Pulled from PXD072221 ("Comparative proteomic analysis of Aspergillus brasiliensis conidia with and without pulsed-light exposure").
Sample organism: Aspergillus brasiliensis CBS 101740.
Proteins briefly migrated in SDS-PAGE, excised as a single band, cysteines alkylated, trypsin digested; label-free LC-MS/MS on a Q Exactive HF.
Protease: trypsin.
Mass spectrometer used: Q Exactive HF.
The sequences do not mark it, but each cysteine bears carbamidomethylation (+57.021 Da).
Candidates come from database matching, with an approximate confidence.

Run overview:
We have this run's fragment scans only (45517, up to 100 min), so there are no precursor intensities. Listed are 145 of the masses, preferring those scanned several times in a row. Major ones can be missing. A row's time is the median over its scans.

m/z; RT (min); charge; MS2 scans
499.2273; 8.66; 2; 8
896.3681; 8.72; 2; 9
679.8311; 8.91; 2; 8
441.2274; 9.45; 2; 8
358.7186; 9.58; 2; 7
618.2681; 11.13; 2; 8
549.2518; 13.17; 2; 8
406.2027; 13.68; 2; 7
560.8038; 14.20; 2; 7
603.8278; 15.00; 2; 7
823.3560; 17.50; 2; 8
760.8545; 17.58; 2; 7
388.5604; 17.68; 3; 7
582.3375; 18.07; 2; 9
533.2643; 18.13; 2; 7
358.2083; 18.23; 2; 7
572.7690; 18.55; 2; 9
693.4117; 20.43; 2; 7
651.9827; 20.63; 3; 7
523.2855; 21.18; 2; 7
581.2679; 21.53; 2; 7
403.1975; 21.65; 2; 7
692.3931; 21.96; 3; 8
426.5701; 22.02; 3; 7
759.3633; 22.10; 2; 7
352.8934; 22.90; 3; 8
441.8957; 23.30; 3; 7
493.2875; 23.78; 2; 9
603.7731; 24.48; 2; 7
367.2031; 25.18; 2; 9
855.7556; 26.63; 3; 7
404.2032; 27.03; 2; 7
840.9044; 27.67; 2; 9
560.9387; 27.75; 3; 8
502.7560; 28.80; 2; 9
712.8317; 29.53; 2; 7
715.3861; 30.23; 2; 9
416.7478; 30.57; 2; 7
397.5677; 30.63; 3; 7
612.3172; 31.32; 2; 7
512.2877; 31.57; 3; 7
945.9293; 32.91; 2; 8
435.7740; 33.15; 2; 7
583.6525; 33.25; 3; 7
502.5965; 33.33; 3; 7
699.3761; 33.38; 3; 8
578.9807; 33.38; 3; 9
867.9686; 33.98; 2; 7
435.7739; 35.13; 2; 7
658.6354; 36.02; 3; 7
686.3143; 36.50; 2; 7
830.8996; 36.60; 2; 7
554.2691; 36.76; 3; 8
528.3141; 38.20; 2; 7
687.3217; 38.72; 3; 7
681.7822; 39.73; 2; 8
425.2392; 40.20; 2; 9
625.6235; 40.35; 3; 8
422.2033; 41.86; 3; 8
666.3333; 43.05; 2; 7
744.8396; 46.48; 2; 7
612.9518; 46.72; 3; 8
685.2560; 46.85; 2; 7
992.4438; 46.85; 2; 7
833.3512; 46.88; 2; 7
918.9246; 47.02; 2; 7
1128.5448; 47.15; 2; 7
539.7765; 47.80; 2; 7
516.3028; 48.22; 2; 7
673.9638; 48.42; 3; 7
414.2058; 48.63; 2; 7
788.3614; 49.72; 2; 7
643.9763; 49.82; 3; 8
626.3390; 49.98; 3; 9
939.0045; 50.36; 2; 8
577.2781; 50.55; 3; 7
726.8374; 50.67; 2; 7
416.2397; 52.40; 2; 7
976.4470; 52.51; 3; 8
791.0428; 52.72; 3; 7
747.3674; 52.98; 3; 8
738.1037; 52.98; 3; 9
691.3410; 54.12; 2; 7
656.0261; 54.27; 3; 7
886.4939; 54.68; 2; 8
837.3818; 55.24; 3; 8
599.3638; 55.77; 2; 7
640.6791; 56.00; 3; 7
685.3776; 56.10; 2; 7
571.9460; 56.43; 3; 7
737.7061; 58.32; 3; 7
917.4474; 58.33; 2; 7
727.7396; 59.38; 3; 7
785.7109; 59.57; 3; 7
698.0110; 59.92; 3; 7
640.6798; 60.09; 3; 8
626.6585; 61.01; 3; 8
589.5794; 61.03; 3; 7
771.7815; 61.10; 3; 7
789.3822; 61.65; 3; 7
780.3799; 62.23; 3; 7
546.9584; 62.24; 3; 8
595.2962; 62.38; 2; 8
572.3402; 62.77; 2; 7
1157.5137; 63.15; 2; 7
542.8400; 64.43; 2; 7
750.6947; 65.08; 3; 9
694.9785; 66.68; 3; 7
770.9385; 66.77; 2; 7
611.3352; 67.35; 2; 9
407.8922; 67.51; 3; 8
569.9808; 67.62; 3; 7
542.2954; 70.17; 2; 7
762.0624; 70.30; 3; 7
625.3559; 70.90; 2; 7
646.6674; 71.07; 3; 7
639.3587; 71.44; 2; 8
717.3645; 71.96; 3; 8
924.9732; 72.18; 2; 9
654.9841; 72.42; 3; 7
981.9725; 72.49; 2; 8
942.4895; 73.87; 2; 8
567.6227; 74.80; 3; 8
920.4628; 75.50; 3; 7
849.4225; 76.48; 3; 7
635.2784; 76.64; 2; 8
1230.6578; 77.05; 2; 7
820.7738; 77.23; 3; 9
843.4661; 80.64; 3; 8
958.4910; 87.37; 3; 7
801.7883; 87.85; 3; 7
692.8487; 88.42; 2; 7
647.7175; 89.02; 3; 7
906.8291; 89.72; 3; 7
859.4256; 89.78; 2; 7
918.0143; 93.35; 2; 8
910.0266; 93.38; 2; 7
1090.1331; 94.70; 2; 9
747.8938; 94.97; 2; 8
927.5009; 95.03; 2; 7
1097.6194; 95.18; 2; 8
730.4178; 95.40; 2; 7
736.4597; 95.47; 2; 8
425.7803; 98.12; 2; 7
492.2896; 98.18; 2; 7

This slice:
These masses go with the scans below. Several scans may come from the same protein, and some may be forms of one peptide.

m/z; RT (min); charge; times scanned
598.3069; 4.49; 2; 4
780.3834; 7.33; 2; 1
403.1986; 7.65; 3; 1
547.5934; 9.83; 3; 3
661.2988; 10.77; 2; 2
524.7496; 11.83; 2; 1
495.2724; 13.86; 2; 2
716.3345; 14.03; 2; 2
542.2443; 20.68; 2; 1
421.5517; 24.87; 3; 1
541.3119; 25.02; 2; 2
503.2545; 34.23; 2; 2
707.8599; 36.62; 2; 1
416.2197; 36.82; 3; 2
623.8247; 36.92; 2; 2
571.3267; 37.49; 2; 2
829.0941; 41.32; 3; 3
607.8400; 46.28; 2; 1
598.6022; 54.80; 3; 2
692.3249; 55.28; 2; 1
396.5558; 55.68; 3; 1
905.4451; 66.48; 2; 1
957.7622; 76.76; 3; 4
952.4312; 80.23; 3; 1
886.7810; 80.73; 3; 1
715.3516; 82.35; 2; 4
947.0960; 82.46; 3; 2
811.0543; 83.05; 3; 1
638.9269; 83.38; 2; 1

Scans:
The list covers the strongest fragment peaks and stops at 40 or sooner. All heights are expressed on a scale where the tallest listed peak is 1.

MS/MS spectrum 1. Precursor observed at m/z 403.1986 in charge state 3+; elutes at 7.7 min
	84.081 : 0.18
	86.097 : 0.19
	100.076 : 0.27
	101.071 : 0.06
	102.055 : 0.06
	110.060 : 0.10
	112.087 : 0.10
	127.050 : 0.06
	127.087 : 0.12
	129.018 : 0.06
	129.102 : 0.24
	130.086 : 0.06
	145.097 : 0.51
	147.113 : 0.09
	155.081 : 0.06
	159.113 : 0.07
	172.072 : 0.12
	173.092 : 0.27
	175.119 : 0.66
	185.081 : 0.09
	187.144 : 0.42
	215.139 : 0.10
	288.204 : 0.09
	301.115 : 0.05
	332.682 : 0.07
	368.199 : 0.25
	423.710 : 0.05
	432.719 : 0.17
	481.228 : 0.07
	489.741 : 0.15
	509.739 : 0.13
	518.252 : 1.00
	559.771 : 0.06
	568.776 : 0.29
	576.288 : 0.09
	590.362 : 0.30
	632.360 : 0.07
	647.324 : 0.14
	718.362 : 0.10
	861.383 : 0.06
Fragment ions: [(175.12, "y1"), (332.68, "y5^2"), (368.20, "y6^2"), (432.72, "y7^2"), (489.74, "y8^2"), (518.25, "y9^2"), (568.78, "y10^2"), (173.09, "b2"), (576.29, "y4-NH3"), (647.32, "y5-NH3"), (718.36, "y6-NH3"), (423.71, "y7-H2O^2"), (481.23, "y8-NH3^2"), (509.74, "y9-NH3^2"), (559.77, "y10-H2O^2"), (155.08, "b2-H2O"), (145.10, "a2"), (172.07, "internal GN"), (301.12, "internal GNE"), (102.06, "imm(E)"), (112.09, "imm(R-NH3)")]
Top hit: ATGNEAAFRDR, probability 0.99
From: Hyaluronan/mRNA-binding protein domain-containing protein (ASPBRDRAFT_51804, A0A1L9UWQ5)

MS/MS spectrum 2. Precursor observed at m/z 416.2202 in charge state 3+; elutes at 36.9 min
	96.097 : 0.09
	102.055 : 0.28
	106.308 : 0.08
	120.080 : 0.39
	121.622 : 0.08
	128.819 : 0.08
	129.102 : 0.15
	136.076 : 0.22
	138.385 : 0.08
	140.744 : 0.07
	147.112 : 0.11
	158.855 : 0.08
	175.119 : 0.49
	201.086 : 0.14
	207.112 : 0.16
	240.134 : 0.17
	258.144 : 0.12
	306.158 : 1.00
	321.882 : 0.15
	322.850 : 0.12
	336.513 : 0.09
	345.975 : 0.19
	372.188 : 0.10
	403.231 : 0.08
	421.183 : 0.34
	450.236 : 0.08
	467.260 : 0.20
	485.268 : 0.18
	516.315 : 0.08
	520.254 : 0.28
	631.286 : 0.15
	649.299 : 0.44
Fragment ions: [(175.12, "y1"), (306.16, "y2"), (421.18, "y3"), (520.25, "y4"), (649.30, "y5"), (258.14, "b2"), (372.19, "b3"), (485.27, "b4"), (631.29, "y5-H2O"), (240.13, "b2-H2O"), (467.26, "b4-H2O"), (102.06, "a1")]
Top hit: EKNILEVDMR, probability 0.99
From: Hyaluronan/mRNA-binding protein domain-containing protein (ASPBRDRAFT_51804, A0A1L9UWQ5)

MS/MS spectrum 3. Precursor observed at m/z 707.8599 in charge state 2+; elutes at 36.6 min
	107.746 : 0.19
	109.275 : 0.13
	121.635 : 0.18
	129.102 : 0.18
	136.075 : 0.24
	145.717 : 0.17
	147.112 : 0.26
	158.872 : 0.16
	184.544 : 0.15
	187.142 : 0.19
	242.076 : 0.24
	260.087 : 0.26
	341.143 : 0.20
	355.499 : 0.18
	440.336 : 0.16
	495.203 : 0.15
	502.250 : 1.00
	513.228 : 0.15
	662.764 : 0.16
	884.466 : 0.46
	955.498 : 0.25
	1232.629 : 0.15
Fragment ions: [(147.11, "y1"), (502.25, "y4"), (884.47, "y8"), (955.50, "y9"), (260.09, "b3"), (129.10, "y1-H2O"), (242.08, "b3-H2O"), (341.14, "b4-H2O"), (513.23, "b6-H2O")]
Top hit: DGSVTAPATIPEEK, probability 0.90
From: Phosphatidate cytidylyltransferase (ASPBRDRAFT_195615, A0A1L9UMY5)

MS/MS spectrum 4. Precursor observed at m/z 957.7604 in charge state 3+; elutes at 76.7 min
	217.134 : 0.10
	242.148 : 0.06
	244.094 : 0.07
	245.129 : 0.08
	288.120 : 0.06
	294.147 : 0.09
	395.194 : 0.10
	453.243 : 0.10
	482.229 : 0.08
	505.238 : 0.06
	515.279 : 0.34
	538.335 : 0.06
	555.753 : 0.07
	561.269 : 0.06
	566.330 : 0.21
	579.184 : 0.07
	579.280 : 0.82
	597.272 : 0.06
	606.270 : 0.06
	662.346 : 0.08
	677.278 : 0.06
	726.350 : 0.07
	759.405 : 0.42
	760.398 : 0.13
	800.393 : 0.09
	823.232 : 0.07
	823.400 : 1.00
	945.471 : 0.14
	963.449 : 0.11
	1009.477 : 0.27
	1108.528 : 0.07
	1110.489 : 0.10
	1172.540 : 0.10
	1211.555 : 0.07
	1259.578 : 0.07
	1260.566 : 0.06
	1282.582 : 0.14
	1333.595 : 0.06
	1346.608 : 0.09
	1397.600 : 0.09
Fragment ions: [(294.15, "y2"), (395.19, "y3"), (482.23, "y4"), (579.28, "y5"), (726.35, "y6"), (823.40, "y7"), (1009.48, "y8"), (505.24, "y8^2"), (1172.54, "y9"), (1259.58, "y10"), (1346.61, "y11"), (242.15, "b3"), (453.24, "b6"), (566.33, "b7"), (1110.49, "b11"), (1211.56, "b12"), (1282.58, "b13"), (1397.60, "b14"), (515.28, "y5-CH4SO"), (561.27, "y5-H2O"), (662.35, "y6-CH4SO"), (759.41, "y7-CH4SO"), (538.34, "a7"), (217.13, "internal PF-CO"), (244.09, "internal DQ"), (245.13, "internal PF"), (288.12, "internal TAD")]
Top hit: IAGPGGISMYM[Dioxidation]TADQSSYWPFPSTM[Oxidation]K, probability 0.50; or IAGPGGISM[Dioxidation]YMTADQSSYWPFPSTM[Oxidation]K, probability 0.35
From: linoleate 8R-lipoxygenase (ASPBRDRAFT_127895, A0A1L9UH05)

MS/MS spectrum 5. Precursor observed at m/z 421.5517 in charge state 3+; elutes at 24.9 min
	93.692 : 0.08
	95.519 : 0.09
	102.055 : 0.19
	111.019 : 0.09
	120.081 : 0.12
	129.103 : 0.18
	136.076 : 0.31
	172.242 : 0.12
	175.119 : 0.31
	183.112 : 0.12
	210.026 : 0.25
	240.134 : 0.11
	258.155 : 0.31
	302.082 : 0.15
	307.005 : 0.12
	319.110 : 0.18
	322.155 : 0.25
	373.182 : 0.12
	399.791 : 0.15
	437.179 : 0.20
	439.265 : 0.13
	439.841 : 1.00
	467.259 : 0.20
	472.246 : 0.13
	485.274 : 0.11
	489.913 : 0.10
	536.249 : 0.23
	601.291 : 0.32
Compared with scan 2, the neutral mass is about 15.99 Da heavier. The peaks in common include that scan's b4 and y1. Moved by the same mass: scan 2's y2 to 322.16, y3 to 437.18, y4 to 536.25.
Fragment ions: [(175.12, "y1"), (322.16, "y2"), (437.18, "y3"), (536.25, "y4"), (485.27, "b4"), (258.16, "y2-CH4SO"), (373.18, "y3-CH4SO"), (601.29, "y5-CH4SO"), (240.13, "b2-H2O"), (467.26, "b4-H2O"), (102.06, "a1")]
Top hit: EKNILEVDM[Oxidation]R, probability 0.99
From: Hyaluronan/mRNA-binding protein domain-containing protein (ASPBRDRAFT_51804, A0A1L9UWQ5)

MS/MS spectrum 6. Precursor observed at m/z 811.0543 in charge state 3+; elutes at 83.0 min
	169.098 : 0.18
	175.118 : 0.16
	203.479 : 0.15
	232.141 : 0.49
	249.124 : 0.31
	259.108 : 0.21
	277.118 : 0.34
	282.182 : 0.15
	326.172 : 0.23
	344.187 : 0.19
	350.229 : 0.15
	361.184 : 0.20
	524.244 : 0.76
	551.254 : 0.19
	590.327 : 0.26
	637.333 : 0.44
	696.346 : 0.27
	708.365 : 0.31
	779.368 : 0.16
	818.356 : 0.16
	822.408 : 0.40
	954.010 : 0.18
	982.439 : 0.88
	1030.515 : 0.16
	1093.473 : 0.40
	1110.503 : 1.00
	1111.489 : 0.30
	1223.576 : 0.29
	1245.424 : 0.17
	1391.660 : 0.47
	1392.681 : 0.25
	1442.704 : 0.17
Fragment ions: [(175.12, "y1"), (232.14, "y2"), (361.18, "y3"), (524.24, "y4"), (637.33, "y5"), (708.37, "y6"), (822.41, "y7"), (982.44, "y8"), (1110.50, "y9"), (1223.58, "y10"), (1391.66, "y12"), (696.35, "y12^2"), (277.12, "b2"), (1093.47, "y9-NH3"), (259.11, "b2-H2O"), (249.12, "a2"), (169.10, "internal PA"), (282.18, "internal PAI")]
Top hit: EFITELCFPAIQCNAIYEGR, probability 0.99
From: Argininosuccinate synthase (ASPBRDRAFT_46323, A0A1L9UBH9)

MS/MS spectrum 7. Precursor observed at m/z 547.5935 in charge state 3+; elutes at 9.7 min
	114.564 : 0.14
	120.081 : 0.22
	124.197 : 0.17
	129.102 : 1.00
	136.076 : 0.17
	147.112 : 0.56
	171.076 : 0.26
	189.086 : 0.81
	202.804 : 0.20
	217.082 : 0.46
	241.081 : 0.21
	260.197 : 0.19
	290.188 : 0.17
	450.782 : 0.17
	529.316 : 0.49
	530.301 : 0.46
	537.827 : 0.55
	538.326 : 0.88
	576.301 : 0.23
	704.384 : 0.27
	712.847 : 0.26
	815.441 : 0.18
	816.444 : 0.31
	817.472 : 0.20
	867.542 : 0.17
Fragment ions: [(147.11, "y1"), (576.30, "y5"), (704.38, "y6"), (817.47, "y7"), (712.85, "y12^2"), (217.08, "b2"), (129.10, "y1-H2O"), (189.09, "a2"), (136.08, "imm(Y)")]
Top hit: SEEEDAYIKGKEDK, probability 0.90
From: Hyaluronan/mRNA-binding protein domain-containing protein (ASPBRDRAFT_51804, A0A1L9UWQ5)

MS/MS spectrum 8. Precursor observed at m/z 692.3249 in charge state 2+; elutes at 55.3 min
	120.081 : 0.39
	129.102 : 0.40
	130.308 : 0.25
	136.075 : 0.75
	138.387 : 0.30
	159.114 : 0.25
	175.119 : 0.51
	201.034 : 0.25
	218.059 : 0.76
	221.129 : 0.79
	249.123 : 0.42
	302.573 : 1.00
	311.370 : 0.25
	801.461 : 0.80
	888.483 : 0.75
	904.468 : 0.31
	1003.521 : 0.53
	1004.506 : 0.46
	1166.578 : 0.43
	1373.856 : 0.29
Fragment ions: [(175.12, "y1"), (801.46, "y7"), (888.48, "y8"), (1003.52, "y9"), (1166.58, "y10"), (218.06, "b2"), (136.08, "imm(Y)")]
Top hit: GCYDSPAMTILR, probability 0.90
From: Argininosuccinate synthase (ASPBRDRAFT_46323, A0A1L9UBH9)

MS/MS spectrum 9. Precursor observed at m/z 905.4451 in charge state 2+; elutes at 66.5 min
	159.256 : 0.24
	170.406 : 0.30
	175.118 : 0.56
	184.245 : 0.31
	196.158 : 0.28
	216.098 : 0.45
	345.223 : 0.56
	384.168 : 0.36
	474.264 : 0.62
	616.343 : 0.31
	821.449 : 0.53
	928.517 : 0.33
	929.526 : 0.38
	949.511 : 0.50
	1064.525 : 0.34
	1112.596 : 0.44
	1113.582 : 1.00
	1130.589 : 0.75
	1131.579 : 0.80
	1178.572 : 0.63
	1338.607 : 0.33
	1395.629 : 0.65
Fragment ions: [(175.12, "y1"), (345.22, "y3"), (474.26, "y4"), (821.45, "y7"), (949.51, "y8"), (1064.53, "y9"), (1178.57, "y10"), (1338.61, "y11"), (1395.63, "y12"), (216.10, "internal QS")]
Top hit: LSLTGCNDQSFLEVAR, probability 0.99
From: Nuclear envelope pore membrane protein (ASPBRDRAFT_269395, A0A1L9V362)

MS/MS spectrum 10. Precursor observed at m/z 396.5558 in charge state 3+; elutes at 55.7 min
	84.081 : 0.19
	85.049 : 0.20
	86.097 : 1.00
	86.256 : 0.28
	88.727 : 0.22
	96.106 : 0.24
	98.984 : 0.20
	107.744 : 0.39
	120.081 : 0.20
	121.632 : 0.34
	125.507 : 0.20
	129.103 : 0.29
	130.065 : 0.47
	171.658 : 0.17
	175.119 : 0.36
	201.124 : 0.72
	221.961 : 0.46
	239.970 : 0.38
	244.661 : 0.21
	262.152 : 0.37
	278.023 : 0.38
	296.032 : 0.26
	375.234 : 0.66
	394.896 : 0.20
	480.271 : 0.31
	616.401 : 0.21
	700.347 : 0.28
Fragment ions: [(175.12, "y1"), (262.15, "y2"), (375.23, "y3"), (244.66, "y4^2"), (480.27, "y7^2"), (700.35, "b5"), (201.12, "a2"), (86.10, "imm(L/I)")]
Top hit: DIRWELISR, probability 0.99
From: 26S proteasome regulatory subunit 7 homolog (ASPBRDRAFT_168694, A0A1L9UVK0)

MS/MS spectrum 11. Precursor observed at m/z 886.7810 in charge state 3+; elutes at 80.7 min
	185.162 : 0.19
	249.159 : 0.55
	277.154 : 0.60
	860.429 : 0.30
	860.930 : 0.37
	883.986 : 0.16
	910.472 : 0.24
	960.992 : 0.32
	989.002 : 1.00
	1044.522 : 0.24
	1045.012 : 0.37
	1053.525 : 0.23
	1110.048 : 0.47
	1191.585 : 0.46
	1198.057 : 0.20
Fragment ions: [(860.43, "y14^2"), (989.00, "y17^2"), (1110.05, "y19^2"), (1191.59, "y20^2"), (277.15, "b2"), (1044.52, "y8-NH3"), (249.16, "a2"), (860.93, "y14^2 iso1")]
Top hit: YLYNQGTVSETILDCINTELRR, probability 0.60
From: Phosphatidate cytidylyltransferase (ASPBRDRAFT_195615, A0A1L9UMY5), if the peptide is right

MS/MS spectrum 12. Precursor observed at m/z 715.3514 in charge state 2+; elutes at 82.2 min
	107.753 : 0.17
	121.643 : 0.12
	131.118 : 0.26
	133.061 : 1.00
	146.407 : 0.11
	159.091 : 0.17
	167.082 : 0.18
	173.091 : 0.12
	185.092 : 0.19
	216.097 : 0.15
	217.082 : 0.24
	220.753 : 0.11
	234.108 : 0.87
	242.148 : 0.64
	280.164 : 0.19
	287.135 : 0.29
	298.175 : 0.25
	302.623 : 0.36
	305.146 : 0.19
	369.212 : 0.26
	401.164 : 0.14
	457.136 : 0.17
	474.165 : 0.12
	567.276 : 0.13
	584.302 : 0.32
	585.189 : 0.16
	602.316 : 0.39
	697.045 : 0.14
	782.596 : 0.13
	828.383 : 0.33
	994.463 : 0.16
Fragment ions: [(133.06, "y1"), (234.11, "y2"), (305.15, "y3"), (602.32, "y6"), (242.15, "b2"), (828.38, "b7"), (216.10, "y2-H2O"), (217.08, "y2-NH3"), (287.14, "y3-H2O"), (584.30, "y6-H2O"), (994.46, "b9-H2O"), (167.08, "internal PS-H2O"), (173.09, "internal AT"), (185.09, "internal PS"), (280.16, "internal LPS-H2O"), (298.18, "internal LPS"), (369.21, "internal PSLA"), (401.16, "internal DGDL"), (474.17, "internal WDGD"), (159.09, "imm(W)")]
Top hit: IQWDGDLPSLATN, probability 0.90
From: linoleate 8R-lipoxygenase (ASPBRDRAFT_127895, A0A1L9UH05)

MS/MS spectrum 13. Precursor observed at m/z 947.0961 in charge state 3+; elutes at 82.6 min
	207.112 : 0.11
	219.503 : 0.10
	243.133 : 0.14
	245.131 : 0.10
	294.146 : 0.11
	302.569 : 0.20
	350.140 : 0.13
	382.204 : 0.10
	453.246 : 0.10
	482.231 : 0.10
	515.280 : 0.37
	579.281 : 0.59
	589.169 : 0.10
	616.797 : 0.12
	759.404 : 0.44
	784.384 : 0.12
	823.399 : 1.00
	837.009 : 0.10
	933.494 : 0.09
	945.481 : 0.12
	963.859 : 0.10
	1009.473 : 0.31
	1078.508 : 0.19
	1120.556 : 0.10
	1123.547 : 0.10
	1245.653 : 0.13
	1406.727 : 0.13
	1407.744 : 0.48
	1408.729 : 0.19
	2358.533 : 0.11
Fragment ions: [(294.15, "y2"), (482.23, "y4"), (579.28, "y5"), (823.40, "y7"), (1009.47, "y8"), (453.25, "b6"), (1078.51, "b11"), (515.28, "y5-CH4SO"), (759.40, "y7-CH4SO"), (945.48, "y8-CH4SO")]
Top hit: IAGPGGISMYMTADQSSYWPFPSTM[Oxidation]K, probability 0.90
From: linoleate 8R-lipoxygenase (ASPBRDRAFT_127895, A0A1L9UH05)

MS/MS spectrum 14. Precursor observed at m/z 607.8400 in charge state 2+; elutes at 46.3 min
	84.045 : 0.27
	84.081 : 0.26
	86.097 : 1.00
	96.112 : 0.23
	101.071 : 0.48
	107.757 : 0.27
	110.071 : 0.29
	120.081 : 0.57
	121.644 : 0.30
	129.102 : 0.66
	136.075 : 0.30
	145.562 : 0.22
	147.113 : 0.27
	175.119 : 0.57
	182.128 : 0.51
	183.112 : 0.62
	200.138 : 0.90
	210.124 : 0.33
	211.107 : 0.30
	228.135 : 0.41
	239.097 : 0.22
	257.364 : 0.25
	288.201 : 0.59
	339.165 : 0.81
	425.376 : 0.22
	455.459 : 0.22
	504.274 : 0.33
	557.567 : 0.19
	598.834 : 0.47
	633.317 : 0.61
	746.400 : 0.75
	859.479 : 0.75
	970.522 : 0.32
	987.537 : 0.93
Fragment ions: [(175.12, "y1"), (288.20, "y2"), (504.27, "y4"), (633.32, "y5"), (746.40, "y6"), (859.48, "y7"), (987.54, "y8"), (228.14, "b2"), (970.52, "y8-NH3"), (210.12, "b2-H2O"), (211.11, "b2-NH3"), (339.17, "b3-NH3"), (101.07, "a1"), (200.14, "a2"), (598.83, "precursor-H2O^2"), (84.05, "imm(E-H2O)"), (86.10, "imm(L/I)")]
Top hit: QVQLLESEIR, probability 0.99
From: Serine/threonine-protein phosphatase (ASPBRDRAFT_473297, A0A1L9UTG7)

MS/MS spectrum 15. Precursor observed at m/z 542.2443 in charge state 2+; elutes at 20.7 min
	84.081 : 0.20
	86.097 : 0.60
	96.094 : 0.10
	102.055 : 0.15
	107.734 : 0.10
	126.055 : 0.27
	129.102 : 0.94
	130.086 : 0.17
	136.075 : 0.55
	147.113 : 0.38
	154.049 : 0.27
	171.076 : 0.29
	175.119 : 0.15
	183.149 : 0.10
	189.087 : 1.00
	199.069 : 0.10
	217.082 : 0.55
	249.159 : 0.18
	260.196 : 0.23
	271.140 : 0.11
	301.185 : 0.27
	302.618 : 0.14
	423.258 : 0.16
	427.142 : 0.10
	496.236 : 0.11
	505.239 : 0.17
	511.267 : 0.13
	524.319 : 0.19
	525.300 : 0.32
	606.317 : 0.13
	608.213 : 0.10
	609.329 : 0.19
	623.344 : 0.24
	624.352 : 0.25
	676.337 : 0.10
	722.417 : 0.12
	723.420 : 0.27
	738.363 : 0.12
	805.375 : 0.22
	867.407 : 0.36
Relative to scan 7, the neutral mass is about 557.28 Da lighter. Shared peaks include scan 7's b2 and y1. Shifted by that mass: scan 7's y7 to 260.20 (y2 here).
Fragment ions: [(147.11, "y1"), (260.20, "y2"), (423.26, "y3"), (609.33, "y5"), (738.36, "y6"), (867.41, "y7"), (217.08, "b2"), (129.10, "y1-H2O"), (130.09, "y1-NH3"), (199.07, "b2-H2O"), (189.09, "a2"), (84.08, "imm(K-NH3)"), (86.10, "imm(L/I)"), (102.06, "imm(E)"), (136.08, "imm(Y)")]
Top hit: SEEEDAYIK, probability 0.99
From: Hyaluronan/mRNA-binding protein domain-containing protein (ASPBRDRAFT_51804, A0A1L9UWQ5)

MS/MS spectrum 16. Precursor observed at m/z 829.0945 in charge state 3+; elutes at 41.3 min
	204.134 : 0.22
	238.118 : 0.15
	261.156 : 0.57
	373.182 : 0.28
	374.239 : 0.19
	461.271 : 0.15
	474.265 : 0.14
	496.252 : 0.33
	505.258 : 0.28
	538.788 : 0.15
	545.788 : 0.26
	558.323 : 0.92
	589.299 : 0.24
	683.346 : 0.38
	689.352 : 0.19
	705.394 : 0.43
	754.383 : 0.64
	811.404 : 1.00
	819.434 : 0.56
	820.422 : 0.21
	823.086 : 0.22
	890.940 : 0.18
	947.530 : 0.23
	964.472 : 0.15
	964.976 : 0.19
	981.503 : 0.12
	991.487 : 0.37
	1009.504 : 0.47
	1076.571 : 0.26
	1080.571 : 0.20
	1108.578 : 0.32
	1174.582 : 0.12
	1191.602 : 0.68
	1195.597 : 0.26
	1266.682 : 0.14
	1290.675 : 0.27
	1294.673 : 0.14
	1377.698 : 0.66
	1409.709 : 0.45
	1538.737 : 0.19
Fragment ions: [(204.13, "y2"), (261.16, "y3"), (374.24, "y4"), (461.27, "y5"), (558.32, "y6"), (705.39, "y7"), (819.43, "y8"), (947.53, "y9"), (474.27, "y9^2"), (1076.57, "y10"), (538.79, "y10^2"), (1191.60, "y11"), (1290.68, "y12"), (1377.70, "y13"), (689.35, "y13^2"), (373.18, "b3"), (683.35, "b7"), (754.38, "b8"), (811.40, "b9"), (1009.50, "b11"), (505.26, "b11^2"), (1108.58, "b12"), (1195.60, "b13"), (1294.67, "b14"), (1409.71, "b15"), (1538.74, "b16"), (890.94, "b18^2"), (964.47, "b19^2"), (1174.58, "y11-NH3"), (991.49, "b11-H2O"), (496.25, "b11-H2O^2"), (545.79, "b12-H2O^2"), (589.30, "b13-H2O^2"), (981.50, "a11"), (1080.57, "a12"), (1266.68, "a14"), (823.09, "precursor-H2O^3"), (964.98, "b19^2 iso1")]
Top hit: SERPAAAAGPTVSVDEKNFPSLGGK, probability 0.99
From: Hyaluronan/mRNA-binding protein domain-containing protein (ASPBRDRAFT_51804, A0A1L9UWQ5)

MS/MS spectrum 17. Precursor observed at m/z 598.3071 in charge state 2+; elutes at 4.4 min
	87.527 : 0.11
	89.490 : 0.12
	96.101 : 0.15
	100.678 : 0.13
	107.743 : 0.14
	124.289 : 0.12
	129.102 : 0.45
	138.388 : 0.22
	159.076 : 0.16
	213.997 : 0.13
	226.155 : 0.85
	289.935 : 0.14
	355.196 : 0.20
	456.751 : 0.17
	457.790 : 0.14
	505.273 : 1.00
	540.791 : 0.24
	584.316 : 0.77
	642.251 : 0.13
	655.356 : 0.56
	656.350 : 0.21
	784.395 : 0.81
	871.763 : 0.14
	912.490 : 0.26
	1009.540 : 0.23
Fragment ions: [(584.32, "y5"), (655.36, "y6"), (784.40, "y7"), (912.49, "y8"), (456.75, "y8^2"), (1009.54, "y9"), (505.27, "y9^2"), (540.79, "y10^2"), (159.08, "a2"), (226.16, "internal PK"), (355.20, "internal PKE")]
Top hit: DAPKEAPSQPR, probability 0.99
From: Hyaluronan/mRNA-binding protein domain-containing protein (ASPBRDRAFT_51804, A0A1L9UWQ5)

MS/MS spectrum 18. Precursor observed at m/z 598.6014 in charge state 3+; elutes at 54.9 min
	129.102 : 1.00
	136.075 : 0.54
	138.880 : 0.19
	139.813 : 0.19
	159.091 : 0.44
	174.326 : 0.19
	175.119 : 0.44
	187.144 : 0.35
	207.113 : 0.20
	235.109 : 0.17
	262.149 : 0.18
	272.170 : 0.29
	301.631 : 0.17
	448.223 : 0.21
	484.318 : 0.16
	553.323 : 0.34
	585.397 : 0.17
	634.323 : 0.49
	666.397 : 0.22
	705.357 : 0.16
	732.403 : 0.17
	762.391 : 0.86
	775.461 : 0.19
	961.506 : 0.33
Fragment ions: -
Top hit: not identified

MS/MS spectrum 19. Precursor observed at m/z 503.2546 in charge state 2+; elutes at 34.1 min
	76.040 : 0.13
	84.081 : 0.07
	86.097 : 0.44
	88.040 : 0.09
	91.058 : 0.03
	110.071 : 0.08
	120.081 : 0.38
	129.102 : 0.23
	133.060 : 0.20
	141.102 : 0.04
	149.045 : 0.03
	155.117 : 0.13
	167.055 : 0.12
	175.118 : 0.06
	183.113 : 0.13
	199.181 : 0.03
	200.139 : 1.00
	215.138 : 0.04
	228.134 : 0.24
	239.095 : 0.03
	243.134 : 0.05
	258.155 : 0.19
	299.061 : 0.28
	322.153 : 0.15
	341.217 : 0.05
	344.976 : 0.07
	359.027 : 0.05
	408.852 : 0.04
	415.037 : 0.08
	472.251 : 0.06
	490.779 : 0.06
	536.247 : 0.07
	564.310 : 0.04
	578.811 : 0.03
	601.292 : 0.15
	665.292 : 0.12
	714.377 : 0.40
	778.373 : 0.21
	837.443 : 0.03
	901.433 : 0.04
Against scan 5, the neutral mass is about 257.14 Da lighter. Recurring here: scan 5's y1, y2 and y4. Moved by the same mass: that scan's b4 to 228.13 (b2 here).
Fragment ions: [(175.12, "y1"), (322.15, "y2"), (536.25, "y4"), (665.29, "y5"), (778.37, "y6"), (228.13, "b2"), (341.22, "b3"), (258.16, "y2-CH4SO"), (472.25, "y4-CH4SO"), (601.29, "y5-CH4SO"), (714.38, "y6-CH4SO"), (200.14, "a2"), (215.14, "internal LE-CO"), (243.13, "internal LE"), (86.10, "imm(L/I)"), (88.04, "imm(D)")]
Top hit: NILEVDM[Oxidation]R, probability 0.99
From: Hyaluronan/mRNA-binding protein domain-containing protein (ASPBRDRAFT_51804, A0A1L9UWQ5)

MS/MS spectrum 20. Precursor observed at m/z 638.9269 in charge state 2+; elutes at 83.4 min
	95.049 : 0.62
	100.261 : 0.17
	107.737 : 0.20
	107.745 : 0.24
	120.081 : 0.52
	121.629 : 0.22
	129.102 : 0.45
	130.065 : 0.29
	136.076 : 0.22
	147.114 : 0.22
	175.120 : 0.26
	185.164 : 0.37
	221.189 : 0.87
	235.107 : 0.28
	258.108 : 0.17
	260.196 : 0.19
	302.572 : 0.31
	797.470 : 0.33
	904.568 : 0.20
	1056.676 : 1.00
Fragment ions: -
Top hit: unknown

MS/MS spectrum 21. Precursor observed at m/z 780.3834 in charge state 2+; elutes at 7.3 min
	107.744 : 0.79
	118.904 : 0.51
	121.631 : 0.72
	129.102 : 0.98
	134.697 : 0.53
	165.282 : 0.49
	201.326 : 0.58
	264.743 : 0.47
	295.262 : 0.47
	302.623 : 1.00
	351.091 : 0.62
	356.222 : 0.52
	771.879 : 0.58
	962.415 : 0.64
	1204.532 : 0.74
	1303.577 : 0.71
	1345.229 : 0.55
Fragment ions: [(962.42, "y9"), (1204.53, "y11"), (1303.58, "y12"), (356.22, "b3"), (129.10, "y1-H2O"), (771.88, "precursor-NH3^2")]
Top hit: KQVNQGWGNQSGEK, probability 0.60
From: Hyaluronan/mRNA-binding protein domain-containing protein (ASPBRDRAFT_51804, A0A1L9UWQ5), if the peptide is right

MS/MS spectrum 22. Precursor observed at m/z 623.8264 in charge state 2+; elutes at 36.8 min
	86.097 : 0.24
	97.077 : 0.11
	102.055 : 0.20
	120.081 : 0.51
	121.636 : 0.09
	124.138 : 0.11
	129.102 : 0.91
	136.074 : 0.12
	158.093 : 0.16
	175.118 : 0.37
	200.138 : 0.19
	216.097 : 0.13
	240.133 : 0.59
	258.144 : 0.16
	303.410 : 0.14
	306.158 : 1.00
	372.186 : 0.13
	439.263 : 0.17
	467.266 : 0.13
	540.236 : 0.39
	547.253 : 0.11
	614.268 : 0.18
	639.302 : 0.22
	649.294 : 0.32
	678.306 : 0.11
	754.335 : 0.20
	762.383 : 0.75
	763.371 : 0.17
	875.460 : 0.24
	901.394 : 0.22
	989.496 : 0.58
Same neutral mass as scan 2, at another charge and at about the same time. The peaks in common include that scan's b2, b3, y1, y2 and y5.
Fragment ions: [(175.12, "y1"), (306.16, "y2"), (649.29, "y5"), (762.38, "y6"), (875.46, "y7"), (989.50, "y8"), (258.14, "b2"), (372.19, "b3"), (158.09, "y1-NH3"), (240.13, "b2-H2O"), (102.06, "a1"), (86.10, "imm(L/I)")]
Top hit: EKNILEVDMR, probability 0.99
From: Hyaluronan/mRNA-binding protein domain-containing protein (ASPBRDRAFT_51804, A0A1L9UWQ5)

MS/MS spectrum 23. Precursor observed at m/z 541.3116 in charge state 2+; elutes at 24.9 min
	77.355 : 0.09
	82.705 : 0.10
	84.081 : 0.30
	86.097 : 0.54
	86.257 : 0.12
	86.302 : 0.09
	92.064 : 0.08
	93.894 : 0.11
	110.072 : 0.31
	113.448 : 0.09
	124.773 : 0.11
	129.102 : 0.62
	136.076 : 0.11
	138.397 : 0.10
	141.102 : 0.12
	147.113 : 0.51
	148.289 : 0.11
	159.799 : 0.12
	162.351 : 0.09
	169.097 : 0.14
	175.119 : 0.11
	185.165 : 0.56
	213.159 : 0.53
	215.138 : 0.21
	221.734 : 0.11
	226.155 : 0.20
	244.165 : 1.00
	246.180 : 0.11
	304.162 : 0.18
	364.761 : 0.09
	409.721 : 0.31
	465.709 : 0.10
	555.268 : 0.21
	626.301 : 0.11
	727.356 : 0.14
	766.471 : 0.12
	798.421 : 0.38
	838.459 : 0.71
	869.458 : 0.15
Fragment ions: [(147.11, "y1"), (244.17, "y2"), (798.42, "y6"), (869.46, "y7"), (213.16, "b2"), (838.46, "b7"), (129.10, "y1-H2O"), (226.16, "y2-H2O"), (185.17, "a2"), (141.10, "internal AP-CO"), (169.10, "internal AP"), (555.27, "internal PWRD"), (84.08, "imm(K-NH3)"), (86.10, "imm(L/I)")]
Top hit: VIAPWRDPK, probability 0.98
From: Argininosuccinate synthase (ASPBRDRAFT_46323, A0A1L9UBH9)

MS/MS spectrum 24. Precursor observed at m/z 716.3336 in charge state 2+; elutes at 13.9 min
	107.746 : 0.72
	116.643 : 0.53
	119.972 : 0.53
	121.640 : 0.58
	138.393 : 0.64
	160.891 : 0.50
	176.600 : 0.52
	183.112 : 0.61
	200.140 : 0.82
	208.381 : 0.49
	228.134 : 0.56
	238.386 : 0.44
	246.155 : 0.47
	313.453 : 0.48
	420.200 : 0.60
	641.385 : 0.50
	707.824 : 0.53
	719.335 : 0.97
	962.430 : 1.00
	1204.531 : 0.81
Fragment ions: [(719.34, "y7"), (962.43, "y9"), (1204.53, "y11"), (228.13, "b2"), (200.14, "a2"), (707.82, "precursor-NH3^2")]
Top hit: QVNQGWGNQSGEK, probability 0.90
From: Hyaluronan/mRNA-binding protein domain-containing protein (ASPBRDRAFT_51804, A0A1L9UWQ5)

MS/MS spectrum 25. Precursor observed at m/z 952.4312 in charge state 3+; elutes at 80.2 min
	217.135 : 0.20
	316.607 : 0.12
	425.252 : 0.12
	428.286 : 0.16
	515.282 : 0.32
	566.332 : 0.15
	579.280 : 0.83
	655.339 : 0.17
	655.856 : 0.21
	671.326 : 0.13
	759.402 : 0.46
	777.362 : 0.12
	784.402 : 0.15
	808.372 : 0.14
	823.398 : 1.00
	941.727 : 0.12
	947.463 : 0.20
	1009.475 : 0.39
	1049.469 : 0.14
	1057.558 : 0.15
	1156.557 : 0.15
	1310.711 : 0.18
Compared with scan 13, the neutral mass is about 16.01 Da heavier. Recurring here: that scan's y5, y7 and y8.
Fragment ions: [(579.28, "y5"), (823.40, "y7"), (1009.48, "y8"), (566.33, "b7"), (784.40, "b9"), (947.46, "b10"), (515.28, "y5-CH4SO"), (759.40, "y7-CH4SO")]
Top hit: IAGPGGISMYM[Oxidation]TADQSSYWPFPSTM[Oxidation]K, probability 0.55
From: linoleate 8R-lipoxygenase (ASPBRDRAFT_127895, A0A1L9UH05), if the peptide is right

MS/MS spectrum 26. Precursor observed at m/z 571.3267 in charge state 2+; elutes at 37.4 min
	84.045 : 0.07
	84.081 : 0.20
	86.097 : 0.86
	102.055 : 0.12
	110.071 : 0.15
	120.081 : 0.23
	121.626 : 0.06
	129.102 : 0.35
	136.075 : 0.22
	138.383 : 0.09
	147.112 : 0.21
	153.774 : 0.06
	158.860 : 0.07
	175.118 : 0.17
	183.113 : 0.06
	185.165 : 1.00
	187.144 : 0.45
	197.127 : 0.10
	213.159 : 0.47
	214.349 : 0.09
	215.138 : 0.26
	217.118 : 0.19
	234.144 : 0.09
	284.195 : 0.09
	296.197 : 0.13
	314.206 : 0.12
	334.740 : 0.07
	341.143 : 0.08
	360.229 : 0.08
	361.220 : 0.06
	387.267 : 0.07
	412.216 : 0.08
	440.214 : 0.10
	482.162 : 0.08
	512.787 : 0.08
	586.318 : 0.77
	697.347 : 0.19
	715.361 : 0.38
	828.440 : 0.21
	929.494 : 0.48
Fragment ions: -
Top hit: unidentified

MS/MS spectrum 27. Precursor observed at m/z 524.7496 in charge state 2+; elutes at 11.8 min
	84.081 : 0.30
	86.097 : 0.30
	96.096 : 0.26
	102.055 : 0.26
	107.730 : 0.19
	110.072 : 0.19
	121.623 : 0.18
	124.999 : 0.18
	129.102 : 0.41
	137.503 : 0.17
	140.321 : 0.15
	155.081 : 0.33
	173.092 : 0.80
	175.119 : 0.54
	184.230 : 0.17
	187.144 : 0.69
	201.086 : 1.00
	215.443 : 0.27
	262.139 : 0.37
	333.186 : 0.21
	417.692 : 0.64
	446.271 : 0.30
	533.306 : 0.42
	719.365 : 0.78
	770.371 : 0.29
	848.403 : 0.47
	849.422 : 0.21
Fragment ions: [(333.19, "y3"), (446.27, "y4"), (533.31, "y5"), (719.37, "y7"), (848.40, "y8"), (201.09, "b2"), (173.09, "a2"), (86.10, "imm(L/I)"), (102.06, "imm(E)")]
Top hit: AEEGESLSRA, probability 0.99
From: Argininosuccinate synthase (ASPBRDRAFT_46323, A0A1L9UBH9)

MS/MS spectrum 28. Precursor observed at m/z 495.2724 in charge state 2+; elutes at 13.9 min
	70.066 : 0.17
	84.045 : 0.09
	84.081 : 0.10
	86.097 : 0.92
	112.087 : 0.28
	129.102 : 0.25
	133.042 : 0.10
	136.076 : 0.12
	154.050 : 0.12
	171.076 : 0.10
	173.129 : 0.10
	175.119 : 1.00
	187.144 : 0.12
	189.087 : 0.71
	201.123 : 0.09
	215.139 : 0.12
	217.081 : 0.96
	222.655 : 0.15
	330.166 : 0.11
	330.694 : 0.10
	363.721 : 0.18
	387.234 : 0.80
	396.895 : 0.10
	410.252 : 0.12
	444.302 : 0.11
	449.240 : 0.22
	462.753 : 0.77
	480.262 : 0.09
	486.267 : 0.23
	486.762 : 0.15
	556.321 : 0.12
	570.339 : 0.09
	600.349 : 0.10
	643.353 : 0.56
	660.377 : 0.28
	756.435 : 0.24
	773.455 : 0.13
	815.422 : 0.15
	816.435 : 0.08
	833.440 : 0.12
Fragment ions: [(175.12, "y1"), (444.30, "y3"), (660.38, "y5"), (330.69, "y5^2"), (773.46, "y6"), (387.23, "y6^2"), (217.08, "b2"), (330.17, "b3"), (815.42, "b7"), (556.32, "y4-NH3"), (643.35, "y5-NH3"), (756.44, "y6-NH3"), (189.09, "a2"), (486.27, "precursor-H2O^2"), (486.76, "precursor-NH3^2"), (173.13, "internal IS-CO"), (201.12, "internal IS"), (84.05, "imm(E-H2O)"), (86.10, "imm(L/I)"), (112.09, "imm(R-NH3)")]
Top hit: SEISELRR, probability 0.45
From: Keratin, type I cytoskeletal 14 (KRT14, P02533, Homo sapiens) (or a close relative), a common contaminant, if the peptide is right

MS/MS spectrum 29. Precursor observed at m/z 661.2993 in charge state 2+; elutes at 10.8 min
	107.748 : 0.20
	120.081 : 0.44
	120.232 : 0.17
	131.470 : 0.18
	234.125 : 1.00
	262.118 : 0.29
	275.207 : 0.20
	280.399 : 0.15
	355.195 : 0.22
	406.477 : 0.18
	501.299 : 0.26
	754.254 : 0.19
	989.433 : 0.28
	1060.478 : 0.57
Fragment ions: [(275.21, "y2"), (501.30, "y4"), (989.43, "y8"), (1060.48, "y9"), (262.12, "b2"), (234.13, "a2"), (355.20, "internal PEK"), (120.08, "imm(F)")]
Top hit: NFADDEEPEKK, probability 0.90
From: 26S proteasome regulatory subunit 7 homolog (ASPBRDRAFT_168694, A0A1L9UVK0)

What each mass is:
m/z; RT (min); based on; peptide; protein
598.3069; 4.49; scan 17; DAPKEAPSQPR; Hyaluronan/mRNA-binding protein domain-containing protein (A0A1L9UWQ5)
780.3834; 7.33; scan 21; KQVNQGWGNQSGEK (uncertain); Hyaluronan/mRNA-binding protein domain-containing protein (A0A1L9UWQ5), if the peptide is right
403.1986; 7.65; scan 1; ATGNEAAFRDR; Hyaluronan/mRNA-binding protein domain-containing protein (A0A1L9UWQ5)
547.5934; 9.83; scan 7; SEEEDAYIKGKEDK; Hyaluronan/mRNA-binding protein domain-containing protein (A0A1L9UWQ5)
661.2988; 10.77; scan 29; NFADDEEPEKK; 26S proteasome regulatory subunit 7 homolog (A0A1L9UVK0)
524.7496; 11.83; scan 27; AEEGESLSRA; Argininosuccinate synthase (A0A1L9UBH9)
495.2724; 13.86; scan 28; SEISELRR (only a guess); KRT14 of Homo sapiens (or a close relative), a contaminant, if the peptide is right
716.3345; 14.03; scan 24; QVNQGWGNQSGEK; Hyaluronan/mRNA-binding protein domain-containing protein (A0A1L9UWQ5)
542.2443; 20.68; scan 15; SEEEDAYIK; Hyaluronan/mRNA-binding protein domain-containing protein (A0A1L9UWQ5)
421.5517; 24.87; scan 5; EKNILEVDM[Oxidation]R; Hyaluronan/mRNA-binding protein domain-containing protein (A0A1L9UWQ5)
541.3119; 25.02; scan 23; VIAPWRDPK; Argininosuccinate synthase (A0A1L9UBH9)
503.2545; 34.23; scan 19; NILEVDM[Oxidation]R; Hyaluronan/mRNA-binding protein domain-containing protein (A0A1L9UWQ5)
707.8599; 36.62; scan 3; DGSVTAPATIPEEK; Phosphatidate cytidylyltransferase (A0A1L9UMY5)
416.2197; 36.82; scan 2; EKNILEVDMR; Hyaluronan/mRNA-binding protein domain-containing protein (A0A1L9UWQ5)
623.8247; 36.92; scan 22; EKNILEVDMR; Hyaluronan/mRNA-binding protein domain-containing protein (A0A1L9UWQ5)
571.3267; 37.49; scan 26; unknown; -
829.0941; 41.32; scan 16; SERPAAAAGPTVSVDEKNFPSLGGK; Hyaluronan/mRNA-binding protein domain-containing protein (A0A1L9UWQ5)
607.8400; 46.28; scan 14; QVQLLESEIR; Serine/threonine-protein phosphatase (A0A1L9UTG7)
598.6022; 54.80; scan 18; unknown; -
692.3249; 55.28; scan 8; GCYDSPAMTILR; Argininosuccinate synthase (A0A1L9UBH9)
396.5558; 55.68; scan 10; DIRWELISR; 26S proteasome regulatory subunit 7 homolog (A0A1L9UVK0)
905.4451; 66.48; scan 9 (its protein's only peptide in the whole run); LSLTGCNDQSFLEVAR; Nuclear envelope pore membrane protein (A0A1L9V362) (rests on one peptide)
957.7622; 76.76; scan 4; IAGPGGISMYM[Dioxidation]TADQSSYWPFPSTM[Oxidation]K (site uncertain); linoleate 8R-lipoxygenase (A0A1L9UH05)
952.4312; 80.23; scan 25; IAGPGGISMYM[Oxidation]TADQSSYWPFPSTM[Oxidation]K (uncertain); linoleate 8R-lipoxygenase (A0A1L9UH05), if the peptide is right
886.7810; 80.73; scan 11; YLYNQGTVSETILDCINTELRR (uncertain); Phosphatidate cytidylyltransferase (A0A1L9UMY5), if the peptide is right
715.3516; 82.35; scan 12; IQWDGDLPSLATN; linoleate 8R-lipoxygenase (A0A1L9UH05)
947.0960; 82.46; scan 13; IAGPGGISMYMTADQSSYWPFPSTM[Oxidation]K; linoleate 8R-lipoxygenase (A0A1L9UH05)
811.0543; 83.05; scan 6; EFITELCFPAIQCNAIYEGR; Argininosuccinate synthase (A0A1L9UBH9)
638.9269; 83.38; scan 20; unknown; -

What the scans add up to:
- Scans 1, 2, 5, 7, 15, 16, 17, 19, 22 and 24: 8 peptides of Hyaluronan/mRNA-binding protein domain-containing protein (ASPBRDRAFT_51804, A0A1L9UWQ5). These scans cover residues 43-53, 64-74, 122-134, 211-224, 233-242 and 276-300 of its 300 residues. Scan 21 may belong here too.
- Scans 4, 12 and 13: 2 peptides of linoleate 8R-lipoxygenase (ASPBRDRAFT_127895, A0A1L9UH05). These scans cover residues 1043-1081 of its 1081 residues. Scan 25 may belong here too.
- Scans 6, 8, 23 and 27: 4 peptides of Argininosuccinate synthase (ASPBRDRAFT_46323, A0A1L9UBH9). These scans cover residues 68-87, 142-150, 279-290 and 408-417 of its 417 residues.
- Scans 10 and 29: 2 peptides of 26S proteasome regulatory subunit 7 homolog (ASPBRDRAFT_168694, A0A1L9UVK0). These scans cover residues 15-25 and 373-381 of its 439 residues.